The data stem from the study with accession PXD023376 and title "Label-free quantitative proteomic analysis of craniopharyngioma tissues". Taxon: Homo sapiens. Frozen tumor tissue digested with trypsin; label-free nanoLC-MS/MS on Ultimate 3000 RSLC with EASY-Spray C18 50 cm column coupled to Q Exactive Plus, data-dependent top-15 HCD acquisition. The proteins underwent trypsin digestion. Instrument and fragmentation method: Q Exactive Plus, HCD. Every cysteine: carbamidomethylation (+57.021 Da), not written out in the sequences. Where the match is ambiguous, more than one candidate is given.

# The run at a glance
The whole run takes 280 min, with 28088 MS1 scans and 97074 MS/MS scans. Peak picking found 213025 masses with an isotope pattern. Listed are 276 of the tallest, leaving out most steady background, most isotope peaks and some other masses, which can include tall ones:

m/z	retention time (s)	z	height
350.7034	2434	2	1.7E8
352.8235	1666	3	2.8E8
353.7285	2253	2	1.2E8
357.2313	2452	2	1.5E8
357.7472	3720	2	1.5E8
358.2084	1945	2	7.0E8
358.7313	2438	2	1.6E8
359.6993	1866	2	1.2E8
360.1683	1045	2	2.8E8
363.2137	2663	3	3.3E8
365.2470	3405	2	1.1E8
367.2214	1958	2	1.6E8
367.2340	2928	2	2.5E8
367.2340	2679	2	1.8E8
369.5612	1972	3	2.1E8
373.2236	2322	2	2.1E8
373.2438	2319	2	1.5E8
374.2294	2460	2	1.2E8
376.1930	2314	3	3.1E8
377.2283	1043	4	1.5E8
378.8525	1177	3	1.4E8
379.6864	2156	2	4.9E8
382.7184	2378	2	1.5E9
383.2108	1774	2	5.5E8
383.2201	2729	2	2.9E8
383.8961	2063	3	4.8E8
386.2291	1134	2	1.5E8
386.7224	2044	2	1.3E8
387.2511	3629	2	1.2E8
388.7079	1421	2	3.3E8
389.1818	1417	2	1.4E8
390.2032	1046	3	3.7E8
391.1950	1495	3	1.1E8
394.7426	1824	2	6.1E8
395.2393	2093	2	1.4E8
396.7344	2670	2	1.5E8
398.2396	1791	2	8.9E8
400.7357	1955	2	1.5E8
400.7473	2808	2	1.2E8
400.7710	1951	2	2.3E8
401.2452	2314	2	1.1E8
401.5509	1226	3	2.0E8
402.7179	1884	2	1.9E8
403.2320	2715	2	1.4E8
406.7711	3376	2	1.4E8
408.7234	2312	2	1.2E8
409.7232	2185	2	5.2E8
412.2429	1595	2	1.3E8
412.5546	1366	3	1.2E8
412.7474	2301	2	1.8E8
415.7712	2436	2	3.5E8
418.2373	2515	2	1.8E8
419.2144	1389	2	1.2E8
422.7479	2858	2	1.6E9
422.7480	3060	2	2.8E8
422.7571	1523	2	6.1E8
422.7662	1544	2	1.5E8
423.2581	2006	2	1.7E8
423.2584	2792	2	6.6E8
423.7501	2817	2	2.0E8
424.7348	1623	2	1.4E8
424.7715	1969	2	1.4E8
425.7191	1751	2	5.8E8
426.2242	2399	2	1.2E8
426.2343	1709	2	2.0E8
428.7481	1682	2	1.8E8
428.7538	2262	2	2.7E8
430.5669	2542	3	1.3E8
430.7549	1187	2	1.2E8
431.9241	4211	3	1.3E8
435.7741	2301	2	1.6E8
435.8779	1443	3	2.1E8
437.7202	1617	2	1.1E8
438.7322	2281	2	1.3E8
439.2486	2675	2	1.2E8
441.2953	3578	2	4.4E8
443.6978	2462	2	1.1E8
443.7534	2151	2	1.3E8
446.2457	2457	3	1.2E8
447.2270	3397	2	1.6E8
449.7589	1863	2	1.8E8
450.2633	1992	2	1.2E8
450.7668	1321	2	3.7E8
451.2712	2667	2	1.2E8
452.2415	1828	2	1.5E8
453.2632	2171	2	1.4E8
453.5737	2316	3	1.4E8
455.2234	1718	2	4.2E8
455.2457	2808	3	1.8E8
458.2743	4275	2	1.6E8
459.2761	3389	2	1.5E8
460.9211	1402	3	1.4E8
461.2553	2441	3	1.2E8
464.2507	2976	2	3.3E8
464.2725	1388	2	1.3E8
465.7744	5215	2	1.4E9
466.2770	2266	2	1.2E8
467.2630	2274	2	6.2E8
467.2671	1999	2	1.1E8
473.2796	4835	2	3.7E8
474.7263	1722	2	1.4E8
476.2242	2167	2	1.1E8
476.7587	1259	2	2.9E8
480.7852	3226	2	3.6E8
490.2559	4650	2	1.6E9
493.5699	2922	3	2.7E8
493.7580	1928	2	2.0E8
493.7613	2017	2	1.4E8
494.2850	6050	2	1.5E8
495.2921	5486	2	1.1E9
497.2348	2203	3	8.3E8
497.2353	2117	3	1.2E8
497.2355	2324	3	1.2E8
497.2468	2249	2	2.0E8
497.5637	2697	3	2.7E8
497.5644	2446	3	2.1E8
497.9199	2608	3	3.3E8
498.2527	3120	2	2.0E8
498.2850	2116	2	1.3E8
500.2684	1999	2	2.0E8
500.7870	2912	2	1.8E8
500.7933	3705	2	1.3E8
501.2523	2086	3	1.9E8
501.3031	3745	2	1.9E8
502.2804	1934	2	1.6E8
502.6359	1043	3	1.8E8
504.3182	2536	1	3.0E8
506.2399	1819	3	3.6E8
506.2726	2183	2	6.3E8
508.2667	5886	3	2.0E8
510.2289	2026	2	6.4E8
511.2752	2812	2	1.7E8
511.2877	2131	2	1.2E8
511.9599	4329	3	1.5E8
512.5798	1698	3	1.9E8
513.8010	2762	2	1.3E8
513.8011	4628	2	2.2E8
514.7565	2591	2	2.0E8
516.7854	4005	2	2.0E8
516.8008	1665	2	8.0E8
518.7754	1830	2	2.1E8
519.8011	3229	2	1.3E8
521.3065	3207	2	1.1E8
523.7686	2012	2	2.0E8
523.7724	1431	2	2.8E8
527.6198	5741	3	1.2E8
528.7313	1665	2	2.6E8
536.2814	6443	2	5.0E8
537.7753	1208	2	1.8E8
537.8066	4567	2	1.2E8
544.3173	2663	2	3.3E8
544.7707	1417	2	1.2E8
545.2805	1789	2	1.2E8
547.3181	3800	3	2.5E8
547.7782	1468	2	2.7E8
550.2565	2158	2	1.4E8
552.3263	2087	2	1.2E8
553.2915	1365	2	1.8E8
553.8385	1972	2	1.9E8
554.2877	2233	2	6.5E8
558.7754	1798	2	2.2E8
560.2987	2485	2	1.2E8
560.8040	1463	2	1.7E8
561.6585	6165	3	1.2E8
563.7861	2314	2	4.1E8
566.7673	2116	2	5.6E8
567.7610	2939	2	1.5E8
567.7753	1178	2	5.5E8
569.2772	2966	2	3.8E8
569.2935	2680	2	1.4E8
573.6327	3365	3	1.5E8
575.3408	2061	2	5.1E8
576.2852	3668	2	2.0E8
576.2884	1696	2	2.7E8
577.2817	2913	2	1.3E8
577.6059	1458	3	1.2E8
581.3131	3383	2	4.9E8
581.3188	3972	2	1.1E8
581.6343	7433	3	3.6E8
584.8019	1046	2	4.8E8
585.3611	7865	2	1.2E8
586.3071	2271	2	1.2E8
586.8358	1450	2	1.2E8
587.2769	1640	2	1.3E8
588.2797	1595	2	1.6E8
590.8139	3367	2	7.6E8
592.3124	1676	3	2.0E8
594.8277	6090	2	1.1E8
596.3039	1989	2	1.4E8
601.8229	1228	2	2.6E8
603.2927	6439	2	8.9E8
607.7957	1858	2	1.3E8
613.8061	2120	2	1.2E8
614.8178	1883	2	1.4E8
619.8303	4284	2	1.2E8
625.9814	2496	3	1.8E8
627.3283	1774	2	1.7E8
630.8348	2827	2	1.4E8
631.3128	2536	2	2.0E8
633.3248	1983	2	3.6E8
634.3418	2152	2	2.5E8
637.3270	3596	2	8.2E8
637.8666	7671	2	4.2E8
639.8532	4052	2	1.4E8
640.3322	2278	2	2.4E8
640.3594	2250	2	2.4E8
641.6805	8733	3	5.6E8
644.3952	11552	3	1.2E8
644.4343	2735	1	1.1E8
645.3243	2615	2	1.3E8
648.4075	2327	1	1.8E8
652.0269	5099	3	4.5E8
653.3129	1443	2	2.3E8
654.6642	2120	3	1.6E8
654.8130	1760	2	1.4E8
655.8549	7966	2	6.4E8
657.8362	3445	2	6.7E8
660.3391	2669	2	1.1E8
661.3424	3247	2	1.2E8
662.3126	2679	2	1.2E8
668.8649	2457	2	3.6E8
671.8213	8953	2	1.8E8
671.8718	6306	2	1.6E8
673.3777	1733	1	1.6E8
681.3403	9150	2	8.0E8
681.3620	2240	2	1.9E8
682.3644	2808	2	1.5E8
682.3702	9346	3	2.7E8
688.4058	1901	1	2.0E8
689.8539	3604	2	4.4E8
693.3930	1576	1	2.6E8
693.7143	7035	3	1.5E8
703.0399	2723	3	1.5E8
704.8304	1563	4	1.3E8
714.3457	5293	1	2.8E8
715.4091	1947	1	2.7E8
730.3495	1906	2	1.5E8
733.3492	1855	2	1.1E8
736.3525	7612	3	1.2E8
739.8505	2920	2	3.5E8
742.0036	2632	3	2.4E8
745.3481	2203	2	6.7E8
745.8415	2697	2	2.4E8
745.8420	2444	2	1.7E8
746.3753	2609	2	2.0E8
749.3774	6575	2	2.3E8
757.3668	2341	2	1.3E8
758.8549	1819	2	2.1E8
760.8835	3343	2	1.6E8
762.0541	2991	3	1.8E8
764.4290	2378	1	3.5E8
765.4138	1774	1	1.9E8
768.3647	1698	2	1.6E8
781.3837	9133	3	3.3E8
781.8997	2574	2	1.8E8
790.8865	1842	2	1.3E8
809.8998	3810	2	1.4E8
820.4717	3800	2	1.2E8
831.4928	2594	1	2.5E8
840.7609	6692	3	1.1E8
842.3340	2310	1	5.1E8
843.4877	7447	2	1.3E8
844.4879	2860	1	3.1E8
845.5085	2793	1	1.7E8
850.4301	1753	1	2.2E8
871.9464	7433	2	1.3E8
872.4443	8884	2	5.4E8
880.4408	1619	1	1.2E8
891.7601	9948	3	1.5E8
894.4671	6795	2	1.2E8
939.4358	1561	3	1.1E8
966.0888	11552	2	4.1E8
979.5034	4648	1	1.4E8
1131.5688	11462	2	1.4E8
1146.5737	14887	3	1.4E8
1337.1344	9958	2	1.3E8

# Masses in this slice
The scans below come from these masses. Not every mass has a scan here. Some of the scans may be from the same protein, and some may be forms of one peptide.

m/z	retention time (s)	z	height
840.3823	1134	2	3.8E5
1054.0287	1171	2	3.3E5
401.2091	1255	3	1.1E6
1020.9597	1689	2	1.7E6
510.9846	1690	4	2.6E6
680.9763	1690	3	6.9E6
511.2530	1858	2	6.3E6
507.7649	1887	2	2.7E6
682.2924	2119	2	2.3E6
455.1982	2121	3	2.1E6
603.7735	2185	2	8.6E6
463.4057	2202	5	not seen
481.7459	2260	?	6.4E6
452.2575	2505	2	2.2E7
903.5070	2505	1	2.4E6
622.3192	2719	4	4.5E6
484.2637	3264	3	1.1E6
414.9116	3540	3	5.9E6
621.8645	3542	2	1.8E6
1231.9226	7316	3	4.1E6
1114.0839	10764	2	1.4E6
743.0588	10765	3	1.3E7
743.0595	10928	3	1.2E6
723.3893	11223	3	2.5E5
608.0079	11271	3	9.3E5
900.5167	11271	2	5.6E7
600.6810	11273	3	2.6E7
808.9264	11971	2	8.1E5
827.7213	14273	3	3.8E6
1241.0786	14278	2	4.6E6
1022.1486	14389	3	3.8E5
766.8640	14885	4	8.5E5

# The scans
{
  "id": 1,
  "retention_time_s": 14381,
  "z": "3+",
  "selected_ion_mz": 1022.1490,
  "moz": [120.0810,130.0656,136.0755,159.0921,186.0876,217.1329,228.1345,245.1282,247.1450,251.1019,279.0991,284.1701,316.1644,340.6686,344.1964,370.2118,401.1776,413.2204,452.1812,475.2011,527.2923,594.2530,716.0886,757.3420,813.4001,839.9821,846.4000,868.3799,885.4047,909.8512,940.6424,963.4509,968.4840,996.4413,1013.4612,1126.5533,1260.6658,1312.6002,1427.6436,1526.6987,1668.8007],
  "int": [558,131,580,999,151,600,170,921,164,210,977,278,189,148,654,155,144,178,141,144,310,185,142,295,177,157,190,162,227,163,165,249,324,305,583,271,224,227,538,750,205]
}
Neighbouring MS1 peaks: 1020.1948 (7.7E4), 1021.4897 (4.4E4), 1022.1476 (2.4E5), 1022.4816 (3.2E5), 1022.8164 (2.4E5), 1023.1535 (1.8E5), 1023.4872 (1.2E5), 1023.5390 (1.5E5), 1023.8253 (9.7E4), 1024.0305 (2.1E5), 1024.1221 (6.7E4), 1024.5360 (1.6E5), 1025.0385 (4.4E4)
Marked peaks: 284.1701 (y(2)); 527.2923 (y(5)); 757.3420 (y(7)); 885.4047 (y(8)); 1013.4612 (y(9)); 1126.5533 (y(10)); 1427.6436 (y(12)); 1526.6987 (y(13)); 813.4001 (y(14)^2); 963.4509 (y(17)^2); 279.0991 (b(2)); 594.2530 (b(5)); 868.3799 (y(8)-NH3); 996.4413 (y(9)-NH3); 251.1019 (a(2)); 186.0876 (int. NA); 217.1329 (int. PF-CO); 245.1282 (int. PF); 247.1450 (int. FV); 316.1644 (int. APF); 344.1964 (int. PFV); 401.1776 (int. VDW); 120.0810 (imm. F); 136.0755 (imm. Y); 159.0921 (imm. W)
Plausible peptides:
  YDAPFVFAEVNADVVDWIQQDDGSVHK [very likely]

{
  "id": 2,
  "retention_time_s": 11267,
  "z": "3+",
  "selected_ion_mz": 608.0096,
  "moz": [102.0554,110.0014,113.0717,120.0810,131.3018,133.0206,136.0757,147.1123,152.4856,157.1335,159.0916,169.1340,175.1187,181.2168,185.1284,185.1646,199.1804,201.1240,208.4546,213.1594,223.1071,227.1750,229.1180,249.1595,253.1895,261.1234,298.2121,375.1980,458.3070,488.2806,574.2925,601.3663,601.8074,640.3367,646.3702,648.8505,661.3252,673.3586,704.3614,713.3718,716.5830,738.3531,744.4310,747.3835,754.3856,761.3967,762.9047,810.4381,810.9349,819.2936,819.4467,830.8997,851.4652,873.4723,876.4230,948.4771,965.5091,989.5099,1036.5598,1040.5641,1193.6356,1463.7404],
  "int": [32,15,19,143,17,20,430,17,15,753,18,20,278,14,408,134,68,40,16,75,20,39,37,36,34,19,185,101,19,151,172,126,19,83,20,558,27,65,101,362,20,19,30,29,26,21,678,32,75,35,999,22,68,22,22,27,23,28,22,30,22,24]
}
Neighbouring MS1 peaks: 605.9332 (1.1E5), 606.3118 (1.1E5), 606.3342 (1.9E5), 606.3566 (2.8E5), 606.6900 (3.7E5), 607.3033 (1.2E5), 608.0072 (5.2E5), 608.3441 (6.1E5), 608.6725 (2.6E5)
Marked peaks: 175.1187 (y(1)); 375.1980 (y(3)); 488.2806 (y(4)); 601.3663 (y(5)); 851.4652 (y(7)); 965.5091 (y(8)); 713.3718 (y(12)^2); 762.9047 (y(13)^2); 819.4467 (y(14)^2); 185.1284 (b(2)); 298.2121 (b(3)); 744.4310 (b(7)); 948.4771 (y(8)-NH3); 704.3614 (y(12)-H2O^2); 754.3856 (y(13)-NH3^2); 810.4381 (y(14)-H2O^2); 810.9349 (y(14)-NH3^2); 157.1335 (a(2)); 185.1646 (int. LV-CO); 199.1804 (int. LL-CO); 213.1594 (int. LV); 227.1750 (int. LL); 102.0554 (imm. E); 136.0757 (imm. Y)
Plausible peptides:
  ALLVEPVINSYLLAER and a sodium ion in place of a proton (+21.982 Da), position not fixed by the fragments [very likely]

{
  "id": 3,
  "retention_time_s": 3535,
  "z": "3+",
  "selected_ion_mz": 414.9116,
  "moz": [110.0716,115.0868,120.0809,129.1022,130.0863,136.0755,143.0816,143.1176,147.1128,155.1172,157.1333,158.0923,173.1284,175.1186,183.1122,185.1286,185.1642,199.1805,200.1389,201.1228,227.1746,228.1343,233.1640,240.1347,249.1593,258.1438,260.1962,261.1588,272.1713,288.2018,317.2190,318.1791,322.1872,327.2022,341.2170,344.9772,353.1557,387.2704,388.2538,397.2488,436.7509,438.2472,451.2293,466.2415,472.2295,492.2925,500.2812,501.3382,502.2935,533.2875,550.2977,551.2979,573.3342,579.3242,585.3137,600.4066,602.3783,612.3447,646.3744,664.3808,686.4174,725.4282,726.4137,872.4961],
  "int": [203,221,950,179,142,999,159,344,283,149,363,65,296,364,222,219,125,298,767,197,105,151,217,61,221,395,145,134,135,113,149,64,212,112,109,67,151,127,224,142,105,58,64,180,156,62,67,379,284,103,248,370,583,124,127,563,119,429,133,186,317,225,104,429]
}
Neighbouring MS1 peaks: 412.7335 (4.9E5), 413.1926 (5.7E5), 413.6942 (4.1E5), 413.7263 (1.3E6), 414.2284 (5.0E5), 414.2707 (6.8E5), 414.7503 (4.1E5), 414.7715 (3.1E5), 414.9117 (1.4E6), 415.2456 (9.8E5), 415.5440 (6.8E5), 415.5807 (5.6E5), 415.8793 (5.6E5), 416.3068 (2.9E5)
Marked peaks: 147.1128 (y(1)); 260.1962 (y(2)); 612.3447 (y(5)); 725.4282 (y(6)); 872.4961 (y(7)); 436.7509 (y(7)^2); 201.1228 (b(2)); 258.1438 (b(3)); 129.1022 (y(1)-H2O); 130.0863 (y(1)-NH3); 183.1122 (b(2)-H2O); 240.1347 (b(3)-H2O); 500.2812 (b(5)-H2O); 173.1284 (a(2)); 318.1791 (int. GIF); 353.1557 (int. TNH); 466.2415 (int. LTNH); 110.0716 (imm. H); 120.0809 (imm. F)
Plausible peptides:
  ISGIFLTNHIK [near certain]

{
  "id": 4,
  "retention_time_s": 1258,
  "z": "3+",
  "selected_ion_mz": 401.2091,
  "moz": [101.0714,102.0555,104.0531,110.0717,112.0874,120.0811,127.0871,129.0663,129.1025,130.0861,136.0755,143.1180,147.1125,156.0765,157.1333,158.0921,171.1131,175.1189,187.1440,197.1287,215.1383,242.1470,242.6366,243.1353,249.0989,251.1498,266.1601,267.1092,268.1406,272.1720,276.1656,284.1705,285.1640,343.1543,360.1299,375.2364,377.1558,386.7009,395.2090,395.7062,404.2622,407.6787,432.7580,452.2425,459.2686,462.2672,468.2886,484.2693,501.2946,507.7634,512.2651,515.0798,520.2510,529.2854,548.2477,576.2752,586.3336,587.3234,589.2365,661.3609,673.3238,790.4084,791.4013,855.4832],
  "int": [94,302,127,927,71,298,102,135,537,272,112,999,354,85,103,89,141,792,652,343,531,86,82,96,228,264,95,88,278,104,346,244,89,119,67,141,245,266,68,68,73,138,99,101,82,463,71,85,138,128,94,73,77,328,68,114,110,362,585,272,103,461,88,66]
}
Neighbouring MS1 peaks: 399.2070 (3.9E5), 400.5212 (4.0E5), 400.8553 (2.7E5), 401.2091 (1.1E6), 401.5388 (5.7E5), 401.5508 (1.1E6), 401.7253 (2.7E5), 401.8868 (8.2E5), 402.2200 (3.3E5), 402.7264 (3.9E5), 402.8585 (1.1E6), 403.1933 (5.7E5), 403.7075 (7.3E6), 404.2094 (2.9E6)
Marked peaks: 147.1125 (y(1)); 284.1705 (y(2)); 576.2752 (y(4)); 673.3238 (y(5)); 285.1640 (b(2)); 529.2854 (b(4)); 395.2090 (b(6)^2); 129.1025 (y(1)-H2O); 130.0861 (y(1)-NH3); 266.1601 (y(2)-H2O); 268.1406 (b(2)-NH3); 512.2651 (b(4)-NH3); 101.0714 (a(1)); 501.2946 (a(4)); 102.0555 (imm. E); 110.0717 (imm. H); 112.0874 (imm. R-NH3); 120.0811 (imm. F); 136.0755 (imm. Y)
Plausible peptides:
  QRPFPYEHK [near certain]

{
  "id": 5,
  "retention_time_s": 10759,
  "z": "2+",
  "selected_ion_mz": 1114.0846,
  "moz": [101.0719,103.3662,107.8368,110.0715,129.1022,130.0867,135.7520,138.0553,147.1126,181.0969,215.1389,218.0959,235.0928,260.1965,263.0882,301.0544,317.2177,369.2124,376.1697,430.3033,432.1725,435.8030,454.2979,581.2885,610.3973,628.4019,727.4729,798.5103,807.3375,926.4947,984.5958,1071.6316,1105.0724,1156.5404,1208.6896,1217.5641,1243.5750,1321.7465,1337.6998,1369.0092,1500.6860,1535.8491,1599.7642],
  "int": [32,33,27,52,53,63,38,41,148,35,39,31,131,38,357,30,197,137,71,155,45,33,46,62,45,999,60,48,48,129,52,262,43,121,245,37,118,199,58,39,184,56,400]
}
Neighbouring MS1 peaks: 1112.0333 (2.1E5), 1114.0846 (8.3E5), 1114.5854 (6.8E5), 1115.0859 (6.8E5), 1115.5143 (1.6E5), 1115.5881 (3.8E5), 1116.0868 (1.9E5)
Marked peaks: 147.1126 (y(1)); 260.1965 (y(2)); 317.2177 (y(3)); 430.3033 (y(4)); 628.4019 (y(6)); 727.4729 (y(7)); 798.5103 (y(8)); 984.5958 (y(9)); 1071.6316 (y(10)); 1208.6896 (y(11)); 1321.7465 (y(12)); 1535.8491 (y(14)); 926.4947 (y(17)^2); 263.0882 (b(2)); 376.1697 (b(3)); 807.3375 (b(7)); 1156.5404 (b(10)); 1243.5750 (b(11)); 1500.6860 (b(13)); 1599.7642 (b(14)); 129.1022 (y(1)-H2O); 130.0867 (y(1)-NH3); 610.3973 (y(6)-H2O); 235.0928 (a(2)); 1105.0724 (p-H2O^2); 215.1389 (int. IT); 369.2124 (int. AVPT); 432.1725 (int. TSQD); 101.0719 (imm. Q); 110.0715 (imm. H)
Plausible peptides:
  MMITSQDVLHSWAVPTLGLK [near certain]

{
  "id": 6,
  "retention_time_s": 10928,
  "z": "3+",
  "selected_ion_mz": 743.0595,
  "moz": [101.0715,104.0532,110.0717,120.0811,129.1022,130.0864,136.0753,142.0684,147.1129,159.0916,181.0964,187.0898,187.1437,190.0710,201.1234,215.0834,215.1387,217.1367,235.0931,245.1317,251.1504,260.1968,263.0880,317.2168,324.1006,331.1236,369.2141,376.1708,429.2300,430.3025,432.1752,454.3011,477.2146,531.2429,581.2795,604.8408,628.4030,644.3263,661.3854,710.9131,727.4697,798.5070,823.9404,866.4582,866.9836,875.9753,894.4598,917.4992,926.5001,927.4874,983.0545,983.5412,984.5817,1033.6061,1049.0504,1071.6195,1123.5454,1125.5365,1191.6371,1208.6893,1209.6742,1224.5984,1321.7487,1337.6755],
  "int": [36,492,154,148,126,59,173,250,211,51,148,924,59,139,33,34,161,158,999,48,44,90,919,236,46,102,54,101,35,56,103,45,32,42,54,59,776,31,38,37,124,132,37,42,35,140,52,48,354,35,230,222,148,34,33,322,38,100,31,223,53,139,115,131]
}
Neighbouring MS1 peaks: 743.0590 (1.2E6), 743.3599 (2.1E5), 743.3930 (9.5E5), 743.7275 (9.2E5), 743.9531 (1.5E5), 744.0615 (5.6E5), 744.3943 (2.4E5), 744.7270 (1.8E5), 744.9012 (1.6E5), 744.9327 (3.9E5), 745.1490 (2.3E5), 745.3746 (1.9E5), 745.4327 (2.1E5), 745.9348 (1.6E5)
Same neutral mass as scan 5, at another charge, but 3 min later. The peaks in common include scan 5's y(6), y(7), y(8), y(9), y(10), y(11), y(12) and y(17)^2.
Marked peaks: 147.1129 (y(1)); 260.1968 (y(2)); 317.2168 (y(3)); 430.3025 (y(4)); 628.4030 (y(6)); 727.4697 (y(7)); 798.5070 (y(8)); 984.5817 (y(9)); 1071.6195 (y(10)); 1208.6893 (y(11)); 604.8408 (y(11)^2); 1321.7487 (y(12)); 661.3854 (y(12)^2); 710.9131 (y(13)^2); 875.9753 (y(16)^2); 926.5001 (y(17)^2); 983.0545 (y(18)^2); 263.0880 (b(2)); 376.1708 (b(3)); 477.2146 (b(4)); 129.1022 (y(1)-H2O); 130.0864 (y(1)-NH3); 1191.6371 (y(11)-NH3); 823.9404 (y(15)-NH3^2); 866.9836 (y(16)-H2O^2); 917.4992 (y(17)-H2O^2); 235.0931 (a(2)); 187.1437 (int. IT-CO); 215.1387 (int. IT); 217.1367 (int. MI-CO); 245.1317 (int. MI); 251.1504 (int. LH); 331.1236 (int. SQD); 369.2141 (int. AVPT); 432.1752 (int. TSQD); 101.0715 (imm. Q); 104.0532 (imm. M); 110.0717 (imm. H); 159.0916 (imm. W)
Plausible peptides:
  MMITSQDVLHSWAVPTLGLK [near certain]

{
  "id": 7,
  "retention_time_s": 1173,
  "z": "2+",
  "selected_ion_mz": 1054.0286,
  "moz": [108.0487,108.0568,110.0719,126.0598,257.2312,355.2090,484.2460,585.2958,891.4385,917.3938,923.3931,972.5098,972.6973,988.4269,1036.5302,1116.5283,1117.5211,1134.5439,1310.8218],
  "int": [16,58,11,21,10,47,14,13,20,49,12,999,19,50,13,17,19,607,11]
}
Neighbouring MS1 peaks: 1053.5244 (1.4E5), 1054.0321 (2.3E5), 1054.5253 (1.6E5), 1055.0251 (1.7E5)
Marked peaks: nothing assigned
Plausible peptides: no confident match

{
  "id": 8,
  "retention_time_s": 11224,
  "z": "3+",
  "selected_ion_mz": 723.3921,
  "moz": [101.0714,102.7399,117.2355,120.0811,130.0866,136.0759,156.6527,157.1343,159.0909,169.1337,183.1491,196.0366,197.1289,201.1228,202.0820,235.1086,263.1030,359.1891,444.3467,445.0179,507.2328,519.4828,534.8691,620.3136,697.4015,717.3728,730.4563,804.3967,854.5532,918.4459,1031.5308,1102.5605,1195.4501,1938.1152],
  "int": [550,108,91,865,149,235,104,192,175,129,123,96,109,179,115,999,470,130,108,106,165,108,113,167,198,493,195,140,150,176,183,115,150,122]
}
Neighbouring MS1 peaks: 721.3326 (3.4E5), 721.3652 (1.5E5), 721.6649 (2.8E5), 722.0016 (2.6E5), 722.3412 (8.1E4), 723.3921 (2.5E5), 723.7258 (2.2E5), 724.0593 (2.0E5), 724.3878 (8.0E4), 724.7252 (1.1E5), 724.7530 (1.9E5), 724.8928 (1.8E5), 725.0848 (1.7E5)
Marked peaks: nothing assigned
Plausible peptides: not identified

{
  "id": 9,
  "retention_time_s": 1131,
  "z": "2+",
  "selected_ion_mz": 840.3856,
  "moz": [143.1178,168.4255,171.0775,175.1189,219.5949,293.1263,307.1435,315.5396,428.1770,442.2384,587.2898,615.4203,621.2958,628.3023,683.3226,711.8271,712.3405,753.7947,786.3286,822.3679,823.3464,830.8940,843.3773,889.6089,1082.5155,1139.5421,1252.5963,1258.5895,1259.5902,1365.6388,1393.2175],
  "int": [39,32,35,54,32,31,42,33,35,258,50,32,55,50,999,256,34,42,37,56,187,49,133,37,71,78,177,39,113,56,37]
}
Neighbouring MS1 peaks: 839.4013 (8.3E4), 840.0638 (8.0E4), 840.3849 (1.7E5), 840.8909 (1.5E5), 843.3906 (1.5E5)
Marked peaks: 175.1189 (y(1)); 442.2384 (y(4)); 628.3023 (y(6)); 1082.5155 (y(11)); 1139.5421 (y(12)); 1252.5963 (y(13)); 1365.6388 (y(14)); 683.3226 (y(14)^2); 711.8271 (y(15)^2); 428.1770 (b(5)); 171.0775 (int. GP(+15.99))
Plausible peptides:
  GAEGP(+15.99)P(+15.99)GPTGQAGEP(+15.99)GPR [long shot]

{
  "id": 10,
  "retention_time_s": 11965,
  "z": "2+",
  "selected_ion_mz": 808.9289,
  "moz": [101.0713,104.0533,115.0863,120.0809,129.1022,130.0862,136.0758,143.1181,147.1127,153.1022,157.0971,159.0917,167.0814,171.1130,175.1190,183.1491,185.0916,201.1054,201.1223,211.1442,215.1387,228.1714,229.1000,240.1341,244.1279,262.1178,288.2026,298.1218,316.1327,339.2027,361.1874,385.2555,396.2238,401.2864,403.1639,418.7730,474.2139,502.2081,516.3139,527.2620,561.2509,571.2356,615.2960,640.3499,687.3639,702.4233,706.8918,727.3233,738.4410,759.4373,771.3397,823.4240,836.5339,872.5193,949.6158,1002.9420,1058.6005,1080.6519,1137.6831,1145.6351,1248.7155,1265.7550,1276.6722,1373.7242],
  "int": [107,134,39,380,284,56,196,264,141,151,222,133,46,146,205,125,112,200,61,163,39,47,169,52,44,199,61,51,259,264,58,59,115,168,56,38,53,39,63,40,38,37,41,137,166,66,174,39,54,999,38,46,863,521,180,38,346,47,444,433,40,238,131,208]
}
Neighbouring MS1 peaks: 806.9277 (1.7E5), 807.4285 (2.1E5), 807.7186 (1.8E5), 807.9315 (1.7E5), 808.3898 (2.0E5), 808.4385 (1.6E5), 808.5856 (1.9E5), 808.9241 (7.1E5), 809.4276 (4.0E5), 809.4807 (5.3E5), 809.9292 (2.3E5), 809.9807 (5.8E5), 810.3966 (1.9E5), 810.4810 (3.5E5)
Marked peaks: 175.1190 (y(1)); 288.2026 (y(2)); 401.2864 (y(3)); 516.3139 (y(4)); 759.4373 (y(7)); 872.5193 (y(8)); 1058.6005 (y(9)); 1145.6351 (y(10)); 1276.6722 (y(11)); 1373.7242 (y(12)); 687.3639 (y(12)^2); 157.0971 (b(2)); 244.1279 (b(3)); 727.3233 (b(7)-H2O); 129.1022 (a(2)); 143.1181 (int. IG-CO); 167.0814 (int. SP-H2O); 171.1130 (int. IG); 185.0916 (int. SP); 201.1054 (int. PM-CO); 229.1000 (int. PM); 298.1218 (int. SPM-H2O); 316.1327 (int. SPM); 403.1639 (int. SPMS); 502.2081 (int. PMSW); 615.2960 (int. PMSWI); 104.0533 (imm. M); 159.0917 (imm. W)
Plausible peptides:
  GVSPMSWIGSVDILR [near certain]

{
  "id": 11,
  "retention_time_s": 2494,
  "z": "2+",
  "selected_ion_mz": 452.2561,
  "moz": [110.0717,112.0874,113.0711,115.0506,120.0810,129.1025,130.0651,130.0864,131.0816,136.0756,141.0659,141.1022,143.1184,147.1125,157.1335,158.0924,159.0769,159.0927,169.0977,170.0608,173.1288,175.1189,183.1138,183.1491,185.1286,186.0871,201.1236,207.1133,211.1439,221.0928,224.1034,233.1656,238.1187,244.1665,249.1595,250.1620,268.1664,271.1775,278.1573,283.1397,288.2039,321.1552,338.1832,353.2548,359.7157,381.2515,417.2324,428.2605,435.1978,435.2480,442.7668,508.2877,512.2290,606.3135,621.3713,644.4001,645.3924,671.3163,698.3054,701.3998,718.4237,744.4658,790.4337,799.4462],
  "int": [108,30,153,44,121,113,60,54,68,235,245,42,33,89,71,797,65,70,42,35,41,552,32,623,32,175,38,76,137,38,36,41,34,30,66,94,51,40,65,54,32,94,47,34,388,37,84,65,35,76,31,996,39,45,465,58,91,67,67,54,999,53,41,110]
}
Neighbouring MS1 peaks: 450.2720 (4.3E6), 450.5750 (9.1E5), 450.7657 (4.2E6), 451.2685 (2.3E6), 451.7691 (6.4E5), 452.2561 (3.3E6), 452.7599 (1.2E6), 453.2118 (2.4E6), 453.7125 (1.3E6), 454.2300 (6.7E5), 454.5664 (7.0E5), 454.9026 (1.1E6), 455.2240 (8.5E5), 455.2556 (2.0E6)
Marked peaks: 175.1189 (y(1)); 338.1832 (y(2)); 508.2877 (y(4)); 621.3713 (y(5)); 718.4237 (y(6)); 359.7157 (y(6)^2); 186.0871 (b(2)); 283.1397 (b(3)); 321.1552 (y(2)-NH3); 701.3998 (y(6)-NH3); 158.0924 (a(2)); 141.1022 (int. AP-CO); 169.0977 (int. AP); 183.1491 (int. PI-CO); 211.1439 (int. PI); 268.1664 (int. PIG); 381.2515 (int. PIGL); 112.0874 (imm. R-NH3); 136.0756 (imm. Y)
Plausible peptides:
  NAPIGLYR [near certain]

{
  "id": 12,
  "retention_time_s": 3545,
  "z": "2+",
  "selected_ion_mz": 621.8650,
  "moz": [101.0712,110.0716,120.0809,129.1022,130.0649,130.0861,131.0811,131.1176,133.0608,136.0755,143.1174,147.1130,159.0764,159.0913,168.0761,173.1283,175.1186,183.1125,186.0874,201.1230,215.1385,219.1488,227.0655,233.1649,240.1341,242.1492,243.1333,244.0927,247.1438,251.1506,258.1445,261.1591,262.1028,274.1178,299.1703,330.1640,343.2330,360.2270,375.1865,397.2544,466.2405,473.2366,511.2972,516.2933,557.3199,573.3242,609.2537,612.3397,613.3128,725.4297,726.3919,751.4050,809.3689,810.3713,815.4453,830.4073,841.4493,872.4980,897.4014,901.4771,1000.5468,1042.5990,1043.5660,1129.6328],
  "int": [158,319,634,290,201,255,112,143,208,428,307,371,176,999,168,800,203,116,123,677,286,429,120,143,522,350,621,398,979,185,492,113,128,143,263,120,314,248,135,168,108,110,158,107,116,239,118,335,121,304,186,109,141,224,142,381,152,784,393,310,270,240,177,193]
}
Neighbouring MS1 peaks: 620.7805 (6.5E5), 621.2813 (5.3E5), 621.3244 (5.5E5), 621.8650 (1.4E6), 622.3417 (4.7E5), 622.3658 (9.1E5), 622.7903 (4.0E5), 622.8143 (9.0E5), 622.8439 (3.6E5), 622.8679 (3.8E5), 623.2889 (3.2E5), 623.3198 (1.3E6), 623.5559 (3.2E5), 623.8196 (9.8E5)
Same neutral mass as scan 3, at another charge and at about the same time. The peaks in common include that scan's b(2), b(3), y(1), y(5), y(6) and y(7).
Marked peaks: 147.1130 (y(1)); 397.2544 (y(3)); 511.2972 (y(4)); 612.3397 (y(5)); 725.4297 (y(6)); 872.4980 (y(7)); 1042.5990 (y(9)); 1129.6328 (y(10)); 201.1230 (b(2)); 258.1445 (b(3)); 129.1022 (y(1)-H2O); 130.0861 (y(1)-NH3); 183.1125 (b(2)-H2O); 240.1341 (b(3)-H2O); 173.1283 (a(2)); 466.2405 (int. LTNH); 110.0716 (imm. H); 120.0809 (imm. F)
Plausible peptides:
  ISGIFLTNHIK [near certain]
Probable co-eluting peptide: TVEVLEPEVTK [z=2] - 330.1640 (b(3)); 573.3242 (y(5)); 815.4453 (y(7)); 1043.5660 (y(9))

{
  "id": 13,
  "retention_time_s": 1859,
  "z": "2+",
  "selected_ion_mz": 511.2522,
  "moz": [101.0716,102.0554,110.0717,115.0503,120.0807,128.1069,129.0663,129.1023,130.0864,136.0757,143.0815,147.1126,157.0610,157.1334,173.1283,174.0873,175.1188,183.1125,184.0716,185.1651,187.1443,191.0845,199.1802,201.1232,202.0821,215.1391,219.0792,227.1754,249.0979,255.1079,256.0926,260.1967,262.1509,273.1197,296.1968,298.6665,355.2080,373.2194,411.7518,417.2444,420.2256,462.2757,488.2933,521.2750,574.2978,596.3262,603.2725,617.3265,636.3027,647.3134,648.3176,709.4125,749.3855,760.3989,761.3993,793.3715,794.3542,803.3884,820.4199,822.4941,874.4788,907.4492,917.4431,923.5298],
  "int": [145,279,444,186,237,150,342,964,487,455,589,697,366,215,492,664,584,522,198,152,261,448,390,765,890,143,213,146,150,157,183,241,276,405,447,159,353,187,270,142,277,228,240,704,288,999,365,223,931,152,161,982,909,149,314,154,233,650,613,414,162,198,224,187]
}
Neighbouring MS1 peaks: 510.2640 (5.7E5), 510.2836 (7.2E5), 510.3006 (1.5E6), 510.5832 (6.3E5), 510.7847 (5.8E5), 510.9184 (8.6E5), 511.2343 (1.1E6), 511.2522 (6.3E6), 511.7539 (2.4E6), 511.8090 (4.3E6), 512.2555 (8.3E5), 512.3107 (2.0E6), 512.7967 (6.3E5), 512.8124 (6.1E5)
Marked peaks: 147.1126 (y(1)); 260.1967 (y(2)); 420.2256 (y(3)); 521.2750 (y(4)); 636.3027 (y(5)); 749.3855 (y(6)); 820.4199 (y(7)); 907.4492 (y(8)); 202.0821 (b(2)); 273.1197 (b(3)); 129.1023 (y(1)-H2O); 130.0864 (y(1)-NH3); 803.3884 (y(7)-NH3); 184.0716 (b(2)-H2O); 255.1079 (b(3)-H2O); 256.0926 (b(3)-NH3); 174.0873 (a(2))
Plausible peptides:
  NSALDTCIK [near certain]

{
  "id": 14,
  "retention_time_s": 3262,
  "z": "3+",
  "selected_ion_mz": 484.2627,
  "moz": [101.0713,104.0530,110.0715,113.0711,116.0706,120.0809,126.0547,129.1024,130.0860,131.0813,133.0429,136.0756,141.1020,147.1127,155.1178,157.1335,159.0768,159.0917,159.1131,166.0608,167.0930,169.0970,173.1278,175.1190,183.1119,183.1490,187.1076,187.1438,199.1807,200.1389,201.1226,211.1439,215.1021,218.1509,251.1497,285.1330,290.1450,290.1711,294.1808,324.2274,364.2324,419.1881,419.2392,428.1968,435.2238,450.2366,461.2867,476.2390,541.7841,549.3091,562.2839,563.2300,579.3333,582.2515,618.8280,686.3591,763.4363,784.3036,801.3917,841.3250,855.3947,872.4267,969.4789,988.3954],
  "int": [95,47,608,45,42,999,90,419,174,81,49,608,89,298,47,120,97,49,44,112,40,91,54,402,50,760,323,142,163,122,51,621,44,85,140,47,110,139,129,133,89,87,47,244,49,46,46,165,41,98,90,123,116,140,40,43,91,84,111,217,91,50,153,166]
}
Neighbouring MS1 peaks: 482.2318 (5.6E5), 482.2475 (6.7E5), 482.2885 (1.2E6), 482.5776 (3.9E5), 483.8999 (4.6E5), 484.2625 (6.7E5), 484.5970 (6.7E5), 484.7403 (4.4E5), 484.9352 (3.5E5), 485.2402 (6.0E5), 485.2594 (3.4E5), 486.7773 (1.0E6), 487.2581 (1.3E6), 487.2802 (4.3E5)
Marked peaks: 147.1127 (y(1)); 218.1509 (y(2)); 450.2366 (y(4)); 549.3091 (y(5)); 686.3591 (y(6)); 801.3917 (y(7)); 872.4267 (y(8)); 969.4789 (y(9)); 541.7841 (y(10)^2); 159.0768 (b(2)); 129.1024 (y(1)-H2O); 130.0860 (y(1)-NH3); 200.1389 (y(2)-H2O); 201.1226 (y(2)-NH3); 855.3947 (y(8)-NH3); 476.2390 (y(9)-H2O^2); 131.0813 (a(2)); 324.2274 (int. PLL); 104.0530 (imm. M); 110.0715 (imm. H)
Plausible peptides:
  ASPLLPAN(+0.98)HVTMAK [near certain]

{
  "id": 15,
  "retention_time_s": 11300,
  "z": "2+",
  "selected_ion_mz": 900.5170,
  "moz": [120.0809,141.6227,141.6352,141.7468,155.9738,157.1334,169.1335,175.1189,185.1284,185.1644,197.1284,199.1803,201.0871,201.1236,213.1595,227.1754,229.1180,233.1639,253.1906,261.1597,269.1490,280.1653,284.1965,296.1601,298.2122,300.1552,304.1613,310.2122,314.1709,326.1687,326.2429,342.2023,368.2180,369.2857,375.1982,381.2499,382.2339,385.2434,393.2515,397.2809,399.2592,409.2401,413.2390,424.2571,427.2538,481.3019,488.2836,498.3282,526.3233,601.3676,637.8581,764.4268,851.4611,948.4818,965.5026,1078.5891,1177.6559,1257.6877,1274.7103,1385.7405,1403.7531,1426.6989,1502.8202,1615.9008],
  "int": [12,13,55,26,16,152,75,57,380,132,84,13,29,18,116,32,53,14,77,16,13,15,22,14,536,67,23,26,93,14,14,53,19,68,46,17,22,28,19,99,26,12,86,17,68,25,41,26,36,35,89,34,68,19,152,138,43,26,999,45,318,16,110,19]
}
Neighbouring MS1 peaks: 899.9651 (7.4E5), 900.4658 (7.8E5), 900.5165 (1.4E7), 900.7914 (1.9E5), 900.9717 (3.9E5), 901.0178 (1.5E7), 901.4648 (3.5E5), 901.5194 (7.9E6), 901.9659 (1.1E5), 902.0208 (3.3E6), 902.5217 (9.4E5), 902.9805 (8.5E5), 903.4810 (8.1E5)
Compared with scan 2, the neutral mass is about 21.99 Da lighter. Shared peaks include that scan's b(2), b(3), y(1), y(3), y(4), y(5), y(7) and y(8).
Marked peaks: 175.1189 (y(1)); 304.1613 (y(2)); 375.1982 (y(3)); 488.2836 (y(4)); 601.3676 (y(5)); 764.4268 (y(6)); 851.4611 (y(7)); 965.5026 (y(8)); 1078.5891 (y(9)); 1177.6559 (y(10)); 1274.7103 (y(11)); 637.8581 (y(11)^2); 1403.7531 (y(12)); 1502.8202 (y(13)); 1615.9008 (y(14)); 185.1284 (b(2)); 298.2122 (b(3)); 397.2809 (b(4)); 526.3233 (b(5)); 948.4818 (y(8)-NH3); 1257.6877 (y(11)-NH3); 1385.7405 (y(12)-H2O); 157.1334 (a(2)); 369.2857 (a(4)); 498.3282 (a(5)); 169.1335 (int. PV-CO); 185.1644 (int. LV-CO); 197.1284 (int. PV); 199.1803 (int. LL-CO); 201.0871 (int. AE); 201.1236 (int. VE-CO); 213.1595 (int. LV); 227.1754 (int. LL); 229.1180 (int. VE); 296.1601 (int. LAE-H2O); 310.2122 (int. PVI); 314.1709 (int. LAE); 326.1687 (int. VEP); 326.2429 (int. LLV); 342.2023 (int. LVE); 424.2571 (int. PVIN); 427.2538 (int. LLAE)
Plausible peptides:
  ALLVEPVINSYLLAER [near certain]

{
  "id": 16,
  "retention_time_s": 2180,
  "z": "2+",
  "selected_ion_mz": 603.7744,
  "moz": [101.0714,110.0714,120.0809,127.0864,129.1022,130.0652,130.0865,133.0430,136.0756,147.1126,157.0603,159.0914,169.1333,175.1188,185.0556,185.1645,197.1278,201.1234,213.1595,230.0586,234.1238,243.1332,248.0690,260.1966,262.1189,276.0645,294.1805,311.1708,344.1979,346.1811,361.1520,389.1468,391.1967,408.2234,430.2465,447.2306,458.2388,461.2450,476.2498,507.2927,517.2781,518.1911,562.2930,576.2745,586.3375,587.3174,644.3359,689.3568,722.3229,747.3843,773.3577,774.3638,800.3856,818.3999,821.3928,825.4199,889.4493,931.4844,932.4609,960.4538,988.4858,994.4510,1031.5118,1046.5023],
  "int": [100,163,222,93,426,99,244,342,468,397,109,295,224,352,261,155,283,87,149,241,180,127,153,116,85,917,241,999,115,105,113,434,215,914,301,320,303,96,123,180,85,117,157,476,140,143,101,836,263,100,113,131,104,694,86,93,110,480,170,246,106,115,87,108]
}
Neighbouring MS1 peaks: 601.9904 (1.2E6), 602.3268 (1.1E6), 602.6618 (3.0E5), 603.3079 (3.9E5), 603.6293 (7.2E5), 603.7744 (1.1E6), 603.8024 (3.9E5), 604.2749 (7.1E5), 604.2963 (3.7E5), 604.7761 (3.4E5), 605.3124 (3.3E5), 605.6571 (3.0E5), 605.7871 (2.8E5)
Marked peaks: 175.1188 (y(1)); 346.1811 (y(3)); 447.2306 (y(4)); 576.2745 (y(5)); 689.3568 (y(6)); 818.3999 (y(7)); 931.4844 (y(8)); 1046.5023 (y(9)); 276.0645 (b(2)); 389.1468 (b(3)); 518.1911 (b(4)); 800.3856 (y(7)-H2O); 133.0430 (a(1)); 248.0690 (a(2)); 361.1520 (a(3))
Plausible peptides:
  CDLELETNGR [near certain]

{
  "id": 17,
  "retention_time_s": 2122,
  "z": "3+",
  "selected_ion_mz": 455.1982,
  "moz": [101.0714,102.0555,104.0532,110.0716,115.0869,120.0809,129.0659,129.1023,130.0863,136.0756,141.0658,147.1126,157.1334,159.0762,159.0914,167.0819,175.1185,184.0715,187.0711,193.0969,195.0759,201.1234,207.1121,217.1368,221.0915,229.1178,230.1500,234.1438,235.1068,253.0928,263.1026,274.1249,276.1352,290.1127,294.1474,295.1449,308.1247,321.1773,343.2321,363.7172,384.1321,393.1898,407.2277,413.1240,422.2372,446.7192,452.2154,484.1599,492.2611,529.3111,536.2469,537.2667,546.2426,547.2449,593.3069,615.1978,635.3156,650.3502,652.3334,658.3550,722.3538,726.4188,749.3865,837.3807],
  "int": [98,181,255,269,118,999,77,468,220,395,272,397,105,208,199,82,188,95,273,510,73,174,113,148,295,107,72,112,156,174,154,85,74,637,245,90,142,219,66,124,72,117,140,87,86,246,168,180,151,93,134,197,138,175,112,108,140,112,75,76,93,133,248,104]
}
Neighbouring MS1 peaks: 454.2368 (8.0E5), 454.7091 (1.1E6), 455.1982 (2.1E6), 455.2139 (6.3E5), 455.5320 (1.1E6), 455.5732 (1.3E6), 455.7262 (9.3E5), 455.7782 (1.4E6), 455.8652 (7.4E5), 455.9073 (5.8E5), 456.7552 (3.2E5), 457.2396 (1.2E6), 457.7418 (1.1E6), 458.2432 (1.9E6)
Marked peaks: 147.1126 (y(1)); 234.1438 (y(2)); 321.1773 (y(3)); 452.2154 (y(4)); 652.3334 (y(6)); 749.3865 (y(7)); 484.1599 (b(4)); 615.1978 (b(5)); 129.1023 (y(1)-H2O); 130.0863 (y(1)-NH3); 635.3156 (y(6)-NH3); 384.1321 (int. DHM); 413.1240 (int. CDH); 104.0532 (imm. M); 110.0716 (imm. H)
Plausible peptides:
  ACDHMPSLMSSK [near certain]

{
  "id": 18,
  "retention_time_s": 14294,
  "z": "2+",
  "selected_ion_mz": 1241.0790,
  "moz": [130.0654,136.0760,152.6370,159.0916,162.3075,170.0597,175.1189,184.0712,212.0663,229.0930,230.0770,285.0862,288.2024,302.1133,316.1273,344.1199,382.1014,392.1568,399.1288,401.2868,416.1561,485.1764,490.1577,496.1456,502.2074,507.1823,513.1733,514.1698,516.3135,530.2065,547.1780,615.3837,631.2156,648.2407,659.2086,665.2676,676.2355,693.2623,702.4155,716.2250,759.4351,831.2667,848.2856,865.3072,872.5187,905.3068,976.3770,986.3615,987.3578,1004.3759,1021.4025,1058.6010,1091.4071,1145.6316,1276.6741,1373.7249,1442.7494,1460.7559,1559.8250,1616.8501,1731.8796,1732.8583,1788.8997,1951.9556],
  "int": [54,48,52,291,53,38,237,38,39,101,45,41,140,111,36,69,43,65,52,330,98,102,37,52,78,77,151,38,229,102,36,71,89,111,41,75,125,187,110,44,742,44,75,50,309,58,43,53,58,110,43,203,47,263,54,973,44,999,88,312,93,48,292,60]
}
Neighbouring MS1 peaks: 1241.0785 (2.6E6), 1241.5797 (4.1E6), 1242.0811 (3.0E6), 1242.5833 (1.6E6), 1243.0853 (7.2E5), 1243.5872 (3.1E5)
Relative to scan 10, the neutral mass is about 864.30 Da heavier. The peaks in common include that scan's y(3), y(4), y(7), y(8), y(9), y(10), y(11) and y(12). Moved by the same mass: scan 10's b(2) to 1021.4025 (b(9) here).
Marked peaks: 175.1189 (y(1)); 288.2024 (y(2)); 401.2868 (y(3)); 516.3135 (y(4)); 615.3837 (y(5)); 702.4155 (y(6)); 759.4351 (y(7)); 872.5187 (y(8)); 1058.6010 (y(9)); 1145.6316 (y(10)); 1276.6741 (y(11)); 1373.7249 (y(12)); 1460.7559 (y(13)); 1559.8250 (y(14)); 1616.8501 (y(15)); 1731.8796 (y(16)); 1788.8997 (y(17)); 1951.9556 (y(18)); 302.1133 (b(2)); 416.1561 (b(3)); 693.2623 (b(5)); 865.3072 (b(7)); 1021.4025 (b(9)); 1442.7494 (y(13)-H2O); 399.1288 (b(3)-NH3); 513.1733 (b(4)-NH3); 676.2355 (b(5)-NH3); 848.2856 (b(7)-NH3); 905.3068 (b(8)-NH3); 1004.3759 (b(9)-NH3); 1091.4071 (b(10)-NH3); 665.2676 (a(5)); 229.0930 (int. NN); 230.0770 (int. DN); 344.1199 (int. DNN); 392.1568 (int. NNY); 507.1823 (int. DNNY); 136.0760 (imm. Y); 159.0916 (imm. W)
Plausible peptides:
  WDNNYGDGVSPMSWIGSVDILR [near certain]

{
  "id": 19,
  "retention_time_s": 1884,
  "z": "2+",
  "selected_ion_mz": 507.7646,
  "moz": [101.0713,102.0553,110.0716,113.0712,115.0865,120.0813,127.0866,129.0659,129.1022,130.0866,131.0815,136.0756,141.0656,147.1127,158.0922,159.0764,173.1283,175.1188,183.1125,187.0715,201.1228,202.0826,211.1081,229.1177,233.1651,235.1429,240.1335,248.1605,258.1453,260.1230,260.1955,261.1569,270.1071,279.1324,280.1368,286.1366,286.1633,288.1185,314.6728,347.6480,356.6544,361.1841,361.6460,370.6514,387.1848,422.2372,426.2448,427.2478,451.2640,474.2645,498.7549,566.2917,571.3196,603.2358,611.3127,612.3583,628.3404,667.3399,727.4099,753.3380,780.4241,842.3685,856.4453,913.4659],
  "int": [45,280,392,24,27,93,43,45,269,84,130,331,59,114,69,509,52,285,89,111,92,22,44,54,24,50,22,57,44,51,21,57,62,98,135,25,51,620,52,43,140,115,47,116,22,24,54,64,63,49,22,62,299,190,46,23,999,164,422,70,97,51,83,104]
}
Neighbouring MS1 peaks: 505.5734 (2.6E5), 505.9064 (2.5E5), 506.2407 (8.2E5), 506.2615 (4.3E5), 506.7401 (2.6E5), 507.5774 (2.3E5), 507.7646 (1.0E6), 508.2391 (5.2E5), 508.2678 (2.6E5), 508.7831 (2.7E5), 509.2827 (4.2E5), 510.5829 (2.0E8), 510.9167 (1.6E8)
Marked peaks: 175.1188 (y(1)); 361.1841 (y(3)); 474.2645 (y(4)); 571.3196 (y(5)); 286.1633 (y(5)^2); 628.3404 (y(6)); 314.6728 (y(6)^2); 727.4099 (y(7)); 856.4453 (y(8)); 913.4659 (y(9)); 159.0764 (b(2)); 288.1185 (b(3)); 387.1848 (b(4)); 158.0922 (y(1)-NH3); 611.3127 (y(6)-NH3); 141.0656 (b(2)-H2O); 270.1071 (b(3)-H2O); 131.0815 (a(2)); 260.1230 (a(3)); 498.7549 (p-H2O^2); 187.0715 (int. GE); 201.1228 (int. EV-CO); 211.1081 (int. EV-H2O); 229.1177 (int. EV); 102.0553 (imm. E)
Plausible peptides:
  TGEVGPLGER [near certain]

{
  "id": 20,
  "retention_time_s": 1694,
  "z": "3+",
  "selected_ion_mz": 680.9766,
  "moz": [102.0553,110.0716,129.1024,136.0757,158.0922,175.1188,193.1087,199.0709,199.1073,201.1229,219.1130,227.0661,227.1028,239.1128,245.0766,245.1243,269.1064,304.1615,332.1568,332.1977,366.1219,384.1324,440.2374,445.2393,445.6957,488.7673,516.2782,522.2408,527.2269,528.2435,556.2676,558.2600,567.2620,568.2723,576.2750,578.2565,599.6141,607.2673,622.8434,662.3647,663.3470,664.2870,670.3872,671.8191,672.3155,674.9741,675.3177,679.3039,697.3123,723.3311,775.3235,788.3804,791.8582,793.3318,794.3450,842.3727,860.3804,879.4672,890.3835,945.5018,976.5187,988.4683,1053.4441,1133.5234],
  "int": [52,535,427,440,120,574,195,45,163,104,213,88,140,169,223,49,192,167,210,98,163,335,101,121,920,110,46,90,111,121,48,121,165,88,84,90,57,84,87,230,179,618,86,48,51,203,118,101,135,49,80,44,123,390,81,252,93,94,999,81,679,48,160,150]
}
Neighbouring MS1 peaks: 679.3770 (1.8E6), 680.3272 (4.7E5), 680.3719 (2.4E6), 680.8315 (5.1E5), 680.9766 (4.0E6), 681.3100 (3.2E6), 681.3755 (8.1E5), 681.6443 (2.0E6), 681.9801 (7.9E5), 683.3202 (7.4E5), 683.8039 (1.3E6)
Marked peaks: 175.1188 (y(1)); 304.1615 (y(2)); 607.2673 (y(5)); 664.2870 (y(6)); 793.3318 (y(7)); 890.3835 (y(8)); 445.6957 (y(8)^2); 1053.4441 (y(9)); 527.2269 (y(9)^2); 723.3311 (y(12)^2); 791.8582 (y(13)^2); 245.0766 (b(2)); 697.3123 (b(6)); 860.3804 (b(7)); 988.4683 (b(8)); 576.2750 (b(9)^2); 158.0922 (y(1)-NH3); 775.3235 (y(7)-H2O); 227.0661 (b(2)-H2O); 578.2565 (b(5)-H2O); 679.3039 (b(6)-H2O); 1133.5234 (b(9)-H2O); 567.2620 (b(9)-H2O^2); 102.0553 (a(1)); 674.9741 (p-H2O^3); 199.1073 (int. PE-CO); 227.1028 (int. PE); 239.1128 (int. TH); 110.0716 (imm. H); 136.0757 (imm. Y)
Plausible peptides:
  EDITHTYKYPEGSSEER [near certain]

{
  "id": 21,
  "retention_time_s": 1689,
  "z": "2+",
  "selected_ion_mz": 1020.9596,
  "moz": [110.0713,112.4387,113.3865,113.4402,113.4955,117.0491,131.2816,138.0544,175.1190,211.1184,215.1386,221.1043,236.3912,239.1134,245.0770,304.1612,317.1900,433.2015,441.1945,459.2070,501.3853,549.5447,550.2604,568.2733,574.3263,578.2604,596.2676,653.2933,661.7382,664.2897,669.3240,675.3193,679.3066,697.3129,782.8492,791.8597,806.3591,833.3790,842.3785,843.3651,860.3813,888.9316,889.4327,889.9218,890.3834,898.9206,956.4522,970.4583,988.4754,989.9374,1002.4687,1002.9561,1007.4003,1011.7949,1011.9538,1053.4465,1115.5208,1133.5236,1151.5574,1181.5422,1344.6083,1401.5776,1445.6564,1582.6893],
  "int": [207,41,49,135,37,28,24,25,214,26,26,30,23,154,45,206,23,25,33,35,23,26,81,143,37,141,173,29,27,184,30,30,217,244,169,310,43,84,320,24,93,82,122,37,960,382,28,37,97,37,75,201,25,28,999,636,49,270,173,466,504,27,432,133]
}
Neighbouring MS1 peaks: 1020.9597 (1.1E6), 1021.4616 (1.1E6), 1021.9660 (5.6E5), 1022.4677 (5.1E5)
The same neutral mass as scan 20, at another charge and at about the same time. The peaks in common include scan 20's b(7), b(8), y(1), y(2), y(6), y(8), y(9) and y(13)^2.
Marked peaks: 175.1190 (y(1)); 304.1612 (y(2)); 433.2015 (y(3)); 664.2897 (y(6)); 890.3834 (y(8)); 1053.4465 (y(9)); 1181.5422 (y(10)); 1344.6083 (y(11)); 1445.6564 (y(12)); 791.8597 (y(13)^2); 842.3785 (y(14)^2); 898.9206 (y(15)^2); 956.4522 (y(16)^2); 245.0770 (b(2)); 459.2070 (b(4)); 596.2676 (b(5)); 697.3129 (b(6)); 860.3813 (b(7)); 988.4754 (b(8)); 782.8492 (y(13)-H2O^2); 833.3790 (y(14)-H2O^2); 889.9218 (y(15)-H2O^2); 441.1945 (b(4)-H2O); 578.2604 (b(5)-H2O); 679.3066 (b(6)-H2O); 970.4583 (b(8)-H2O); 1133.5236 (b(9)-H2O); 568.2733 (a(5)); 669.3240 (a(6)); 1011.9538 (p-H2O^2); 211.1184 (int. TH-CO); 215.1386 (int. IT); 221.1043 (int. TH-H2O); 239.1134 (int. TH); 110.0713 (imm. H)
Plausible peptides:
  EDITHTYKYPEGSSEER [near certain]

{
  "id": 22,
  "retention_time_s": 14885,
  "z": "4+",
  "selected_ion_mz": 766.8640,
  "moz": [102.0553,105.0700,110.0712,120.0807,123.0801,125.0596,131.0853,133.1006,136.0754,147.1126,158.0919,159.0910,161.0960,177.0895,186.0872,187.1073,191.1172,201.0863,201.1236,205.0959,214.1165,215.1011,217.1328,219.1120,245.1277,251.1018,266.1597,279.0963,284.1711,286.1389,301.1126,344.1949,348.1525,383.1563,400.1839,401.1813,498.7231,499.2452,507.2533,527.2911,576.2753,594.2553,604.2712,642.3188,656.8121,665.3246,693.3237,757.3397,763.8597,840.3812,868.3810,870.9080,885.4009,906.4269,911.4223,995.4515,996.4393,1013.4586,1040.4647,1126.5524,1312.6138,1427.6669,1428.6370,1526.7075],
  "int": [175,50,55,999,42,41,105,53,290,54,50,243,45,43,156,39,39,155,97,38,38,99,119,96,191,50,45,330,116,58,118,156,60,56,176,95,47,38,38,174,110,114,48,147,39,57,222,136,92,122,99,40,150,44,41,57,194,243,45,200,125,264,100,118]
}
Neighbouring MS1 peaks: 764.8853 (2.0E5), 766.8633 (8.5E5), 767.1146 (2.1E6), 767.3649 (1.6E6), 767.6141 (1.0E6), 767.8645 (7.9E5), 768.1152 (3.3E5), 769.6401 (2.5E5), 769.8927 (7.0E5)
The same neutral mass as scan 1, in a different charge state, but 8 min later. Shared peaks include that scan's y(2), y(5), y(7), y(8), y(9), y(10), y(12) and y(13).
Marked peaks: 147.1126 (y(1)); 284.1711 (y(2)); 527.2911 (y(5)); 642.3188 (y(6)); 757.3397 (y(7)); 885.4009 (y(8)); 1013.4586 (y(9)); 1126.5524 (y(10)); 1312.6138 (y(11)); 656.8121 (y(11)^2); 1427.6669 (y(12)); 1526.7075 (y(13)); 763.8597 (y(13)^2); 870.9080 (y(15)^2); 906.4269 (y(16)^2); 279.0963 (b(2)); 594.2553 (b(5)); 693.3237 (b(6)); 840.3812 (b(7)); 911.4223 (b(8)); 1040.4647 (b(9)); 266.1597 (y(2)-H2O); 868.3810 (y(8)-NH3); 995.4515 (y(9)-H2O); 996.4393 (y(9)-NH3); 498.7231 (y(9)-NH3^2); 251.1018 (a(2)); 665.3246 (a(6)); 158.0919 (int. NA-CO); 186.0872 (int. NA); 187.1073 (int. SV); 191.1172 (int. FA-CO); 201.0863 (int. AE); 214.1165 (int. VN); 215.1011 (int. DV); 217.1328 (int. PF-CO); 219.1120 (int. FA); 245.1277 (int. PF); 286.1389 (int. ADV); 301.1126 (int. NAD); 344.1949 (int. PFV); 348.1525 (int. FAE); 401.1813 (int. VDW); 102.0553 (imm. E); 110.0712 (imm. H); 120.0807 (imm. F); 136.0754 (imm. Y); 159.0910 (imm. W)
Plausible peptides:
  YDAPFVFAEVNADVVDWIQQDDGSVHK [near certain]

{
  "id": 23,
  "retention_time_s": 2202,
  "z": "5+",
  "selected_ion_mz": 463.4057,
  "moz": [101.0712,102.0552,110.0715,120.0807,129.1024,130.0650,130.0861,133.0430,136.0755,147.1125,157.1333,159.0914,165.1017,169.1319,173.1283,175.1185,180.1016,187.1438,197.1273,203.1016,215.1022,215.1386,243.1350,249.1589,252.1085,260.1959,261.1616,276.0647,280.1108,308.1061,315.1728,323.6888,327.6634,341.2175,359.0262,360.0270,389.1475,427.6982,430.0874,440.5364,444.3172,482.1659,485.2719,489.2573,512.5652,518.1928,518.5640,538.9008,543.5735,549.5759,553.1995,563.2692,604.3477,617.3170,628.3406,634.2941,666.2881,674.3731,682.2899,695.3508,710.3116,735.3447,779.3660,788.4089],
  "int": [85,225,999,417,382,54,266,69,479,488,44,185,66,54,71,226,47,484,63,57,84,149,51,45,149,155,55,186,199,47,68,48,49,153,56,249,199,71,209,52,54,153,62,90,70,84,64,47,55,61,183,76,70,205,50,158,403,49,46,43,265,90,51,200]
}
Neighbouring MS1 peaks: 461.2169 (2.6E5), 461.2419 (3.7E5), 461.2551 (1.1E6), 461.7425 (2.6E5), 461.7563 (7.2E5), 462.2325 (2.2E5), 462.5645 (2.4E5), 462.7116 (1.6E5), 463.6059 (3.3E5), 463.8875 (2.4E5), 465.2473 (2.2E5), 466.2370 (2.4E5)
Against scan 16, this peptide measures about 1106.46 Da heavier. Shared peaks include scan 16's b(2), b(3), b(4) and y(1).
Marked peaks: 175.1185 (y(1)); 563.2692 (y(4)); 634.2941 (y(5)); 735.3447 (y(6)); 518.5640 (y(13)^3); 276.0647 (b(2)); 389.1475 (b(3)); 518.1928 (b(4)); 427.6982 (y(7)-H2O^2); 133.0430 (a(1)); 102.0552 (imm. E); 110.0715 (imm. H)
Plausible peptides:
  CDLELETN(+0.98)GRDHHTADLCR [likely]

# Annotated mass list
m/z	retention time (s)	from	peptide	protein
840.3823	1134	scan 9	GAEGP(+15.99)P(+15.99)GPTGQAGEP(+15.99)GPR (only a guess)	COL5A3, if the peptide is right
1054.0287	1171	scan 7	unassigned	-
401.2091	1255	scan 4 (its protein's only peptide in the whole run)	QRPFPYEHK	ARMCX6 (rests on one peptide)
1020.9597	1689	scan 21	EDITHTYKYPEGSSEER	TGM2
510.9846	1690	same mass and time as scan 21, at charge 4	EDITHTYKYPEGSSEER	TGM2
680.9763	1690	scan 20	EDITHTYKYPEGSSEER	TGM2
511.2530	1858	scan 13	NSALDTCIK	PLVAP
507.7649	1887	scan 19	TGEVGPLGER	COL5A3
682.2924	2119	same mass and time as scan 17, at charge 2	ACDHMPSLMSSK	PLVAP
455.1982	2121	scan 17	ACDHMPSLMSSK	PLVAP
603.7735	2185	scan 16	CDLELETNGR	TGM2
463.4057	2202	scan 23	CDLELETN(+0.98)GRDHHTADLCR (uncertain)	TGM2, if the peptide is right
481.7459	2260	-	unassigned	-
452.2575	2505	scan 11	NAPIGLYR	TGM2
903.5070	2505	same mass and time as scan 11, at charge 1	NAPIGLYR	TGM2
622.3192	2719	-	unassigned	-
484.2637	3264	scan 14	ASPLLPAN(+0.98)HVTMAK	IARS2
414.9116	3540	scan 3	ISGIFLTNHIK	QSOX2
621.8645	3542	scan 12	ISGIFLTNHIK	QSOX2
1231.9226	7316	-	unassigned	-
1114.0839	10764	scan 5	MMITSQDVLHSWAVPTLGLK	MT-CO2
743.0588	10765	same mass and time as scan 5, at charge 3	MMITSQDVLHSWAVPTLGLK	MT-CO2
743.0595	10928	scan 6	MMITSQDVLHSWAVPTLGLK	MT-CO2
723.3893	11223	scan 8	unassigned	-
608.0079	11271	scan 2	ALLVEPVINSYLLAER with a sodium ion in place of a proton (+21.982 Da); the site is not settled	TGM2
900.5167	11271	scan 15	ALLVEPVINSYLLAER	TGM2
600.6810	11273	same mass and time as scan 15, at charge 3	ALLVEPVINSYLLAER	TGM2
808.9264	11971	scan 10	GVSPMSWIGSVDILR	TGM2
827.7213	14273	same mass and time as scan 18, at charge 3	WDNNYGDGVSPMSWIGSVDILR	TGM2
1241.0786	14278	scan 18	WDNNYGDGVSPMSWIGSVDILR	TGM2
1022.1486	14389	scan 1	YDAPFVFAEVNADVVDWIQQDDGSVHK	TGM2
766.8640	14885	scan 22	YDAPFVFAEVNADVVDWIQQDDGSVHK	TGM2

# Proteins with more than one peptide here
- Scans 1, 2, 10, 11, 15, 16, 18, 20, 21 and 22: 7 peptides of Protein-glutamine gamma-glutamyltransferase 2 (TGM2, P21980). These scans cover residues 10-19, 109-116, 241-262, 388-414, 437-453 and 565-580 of its 687 residues. Scan 23 may belong here too.
- Scans 13 and 17: 2 peptides of Plasmalemma vesicle-associated protein (PLVAP, Q9BX97). These scans cover residues 271-282 and 383-391 of its 442 residues.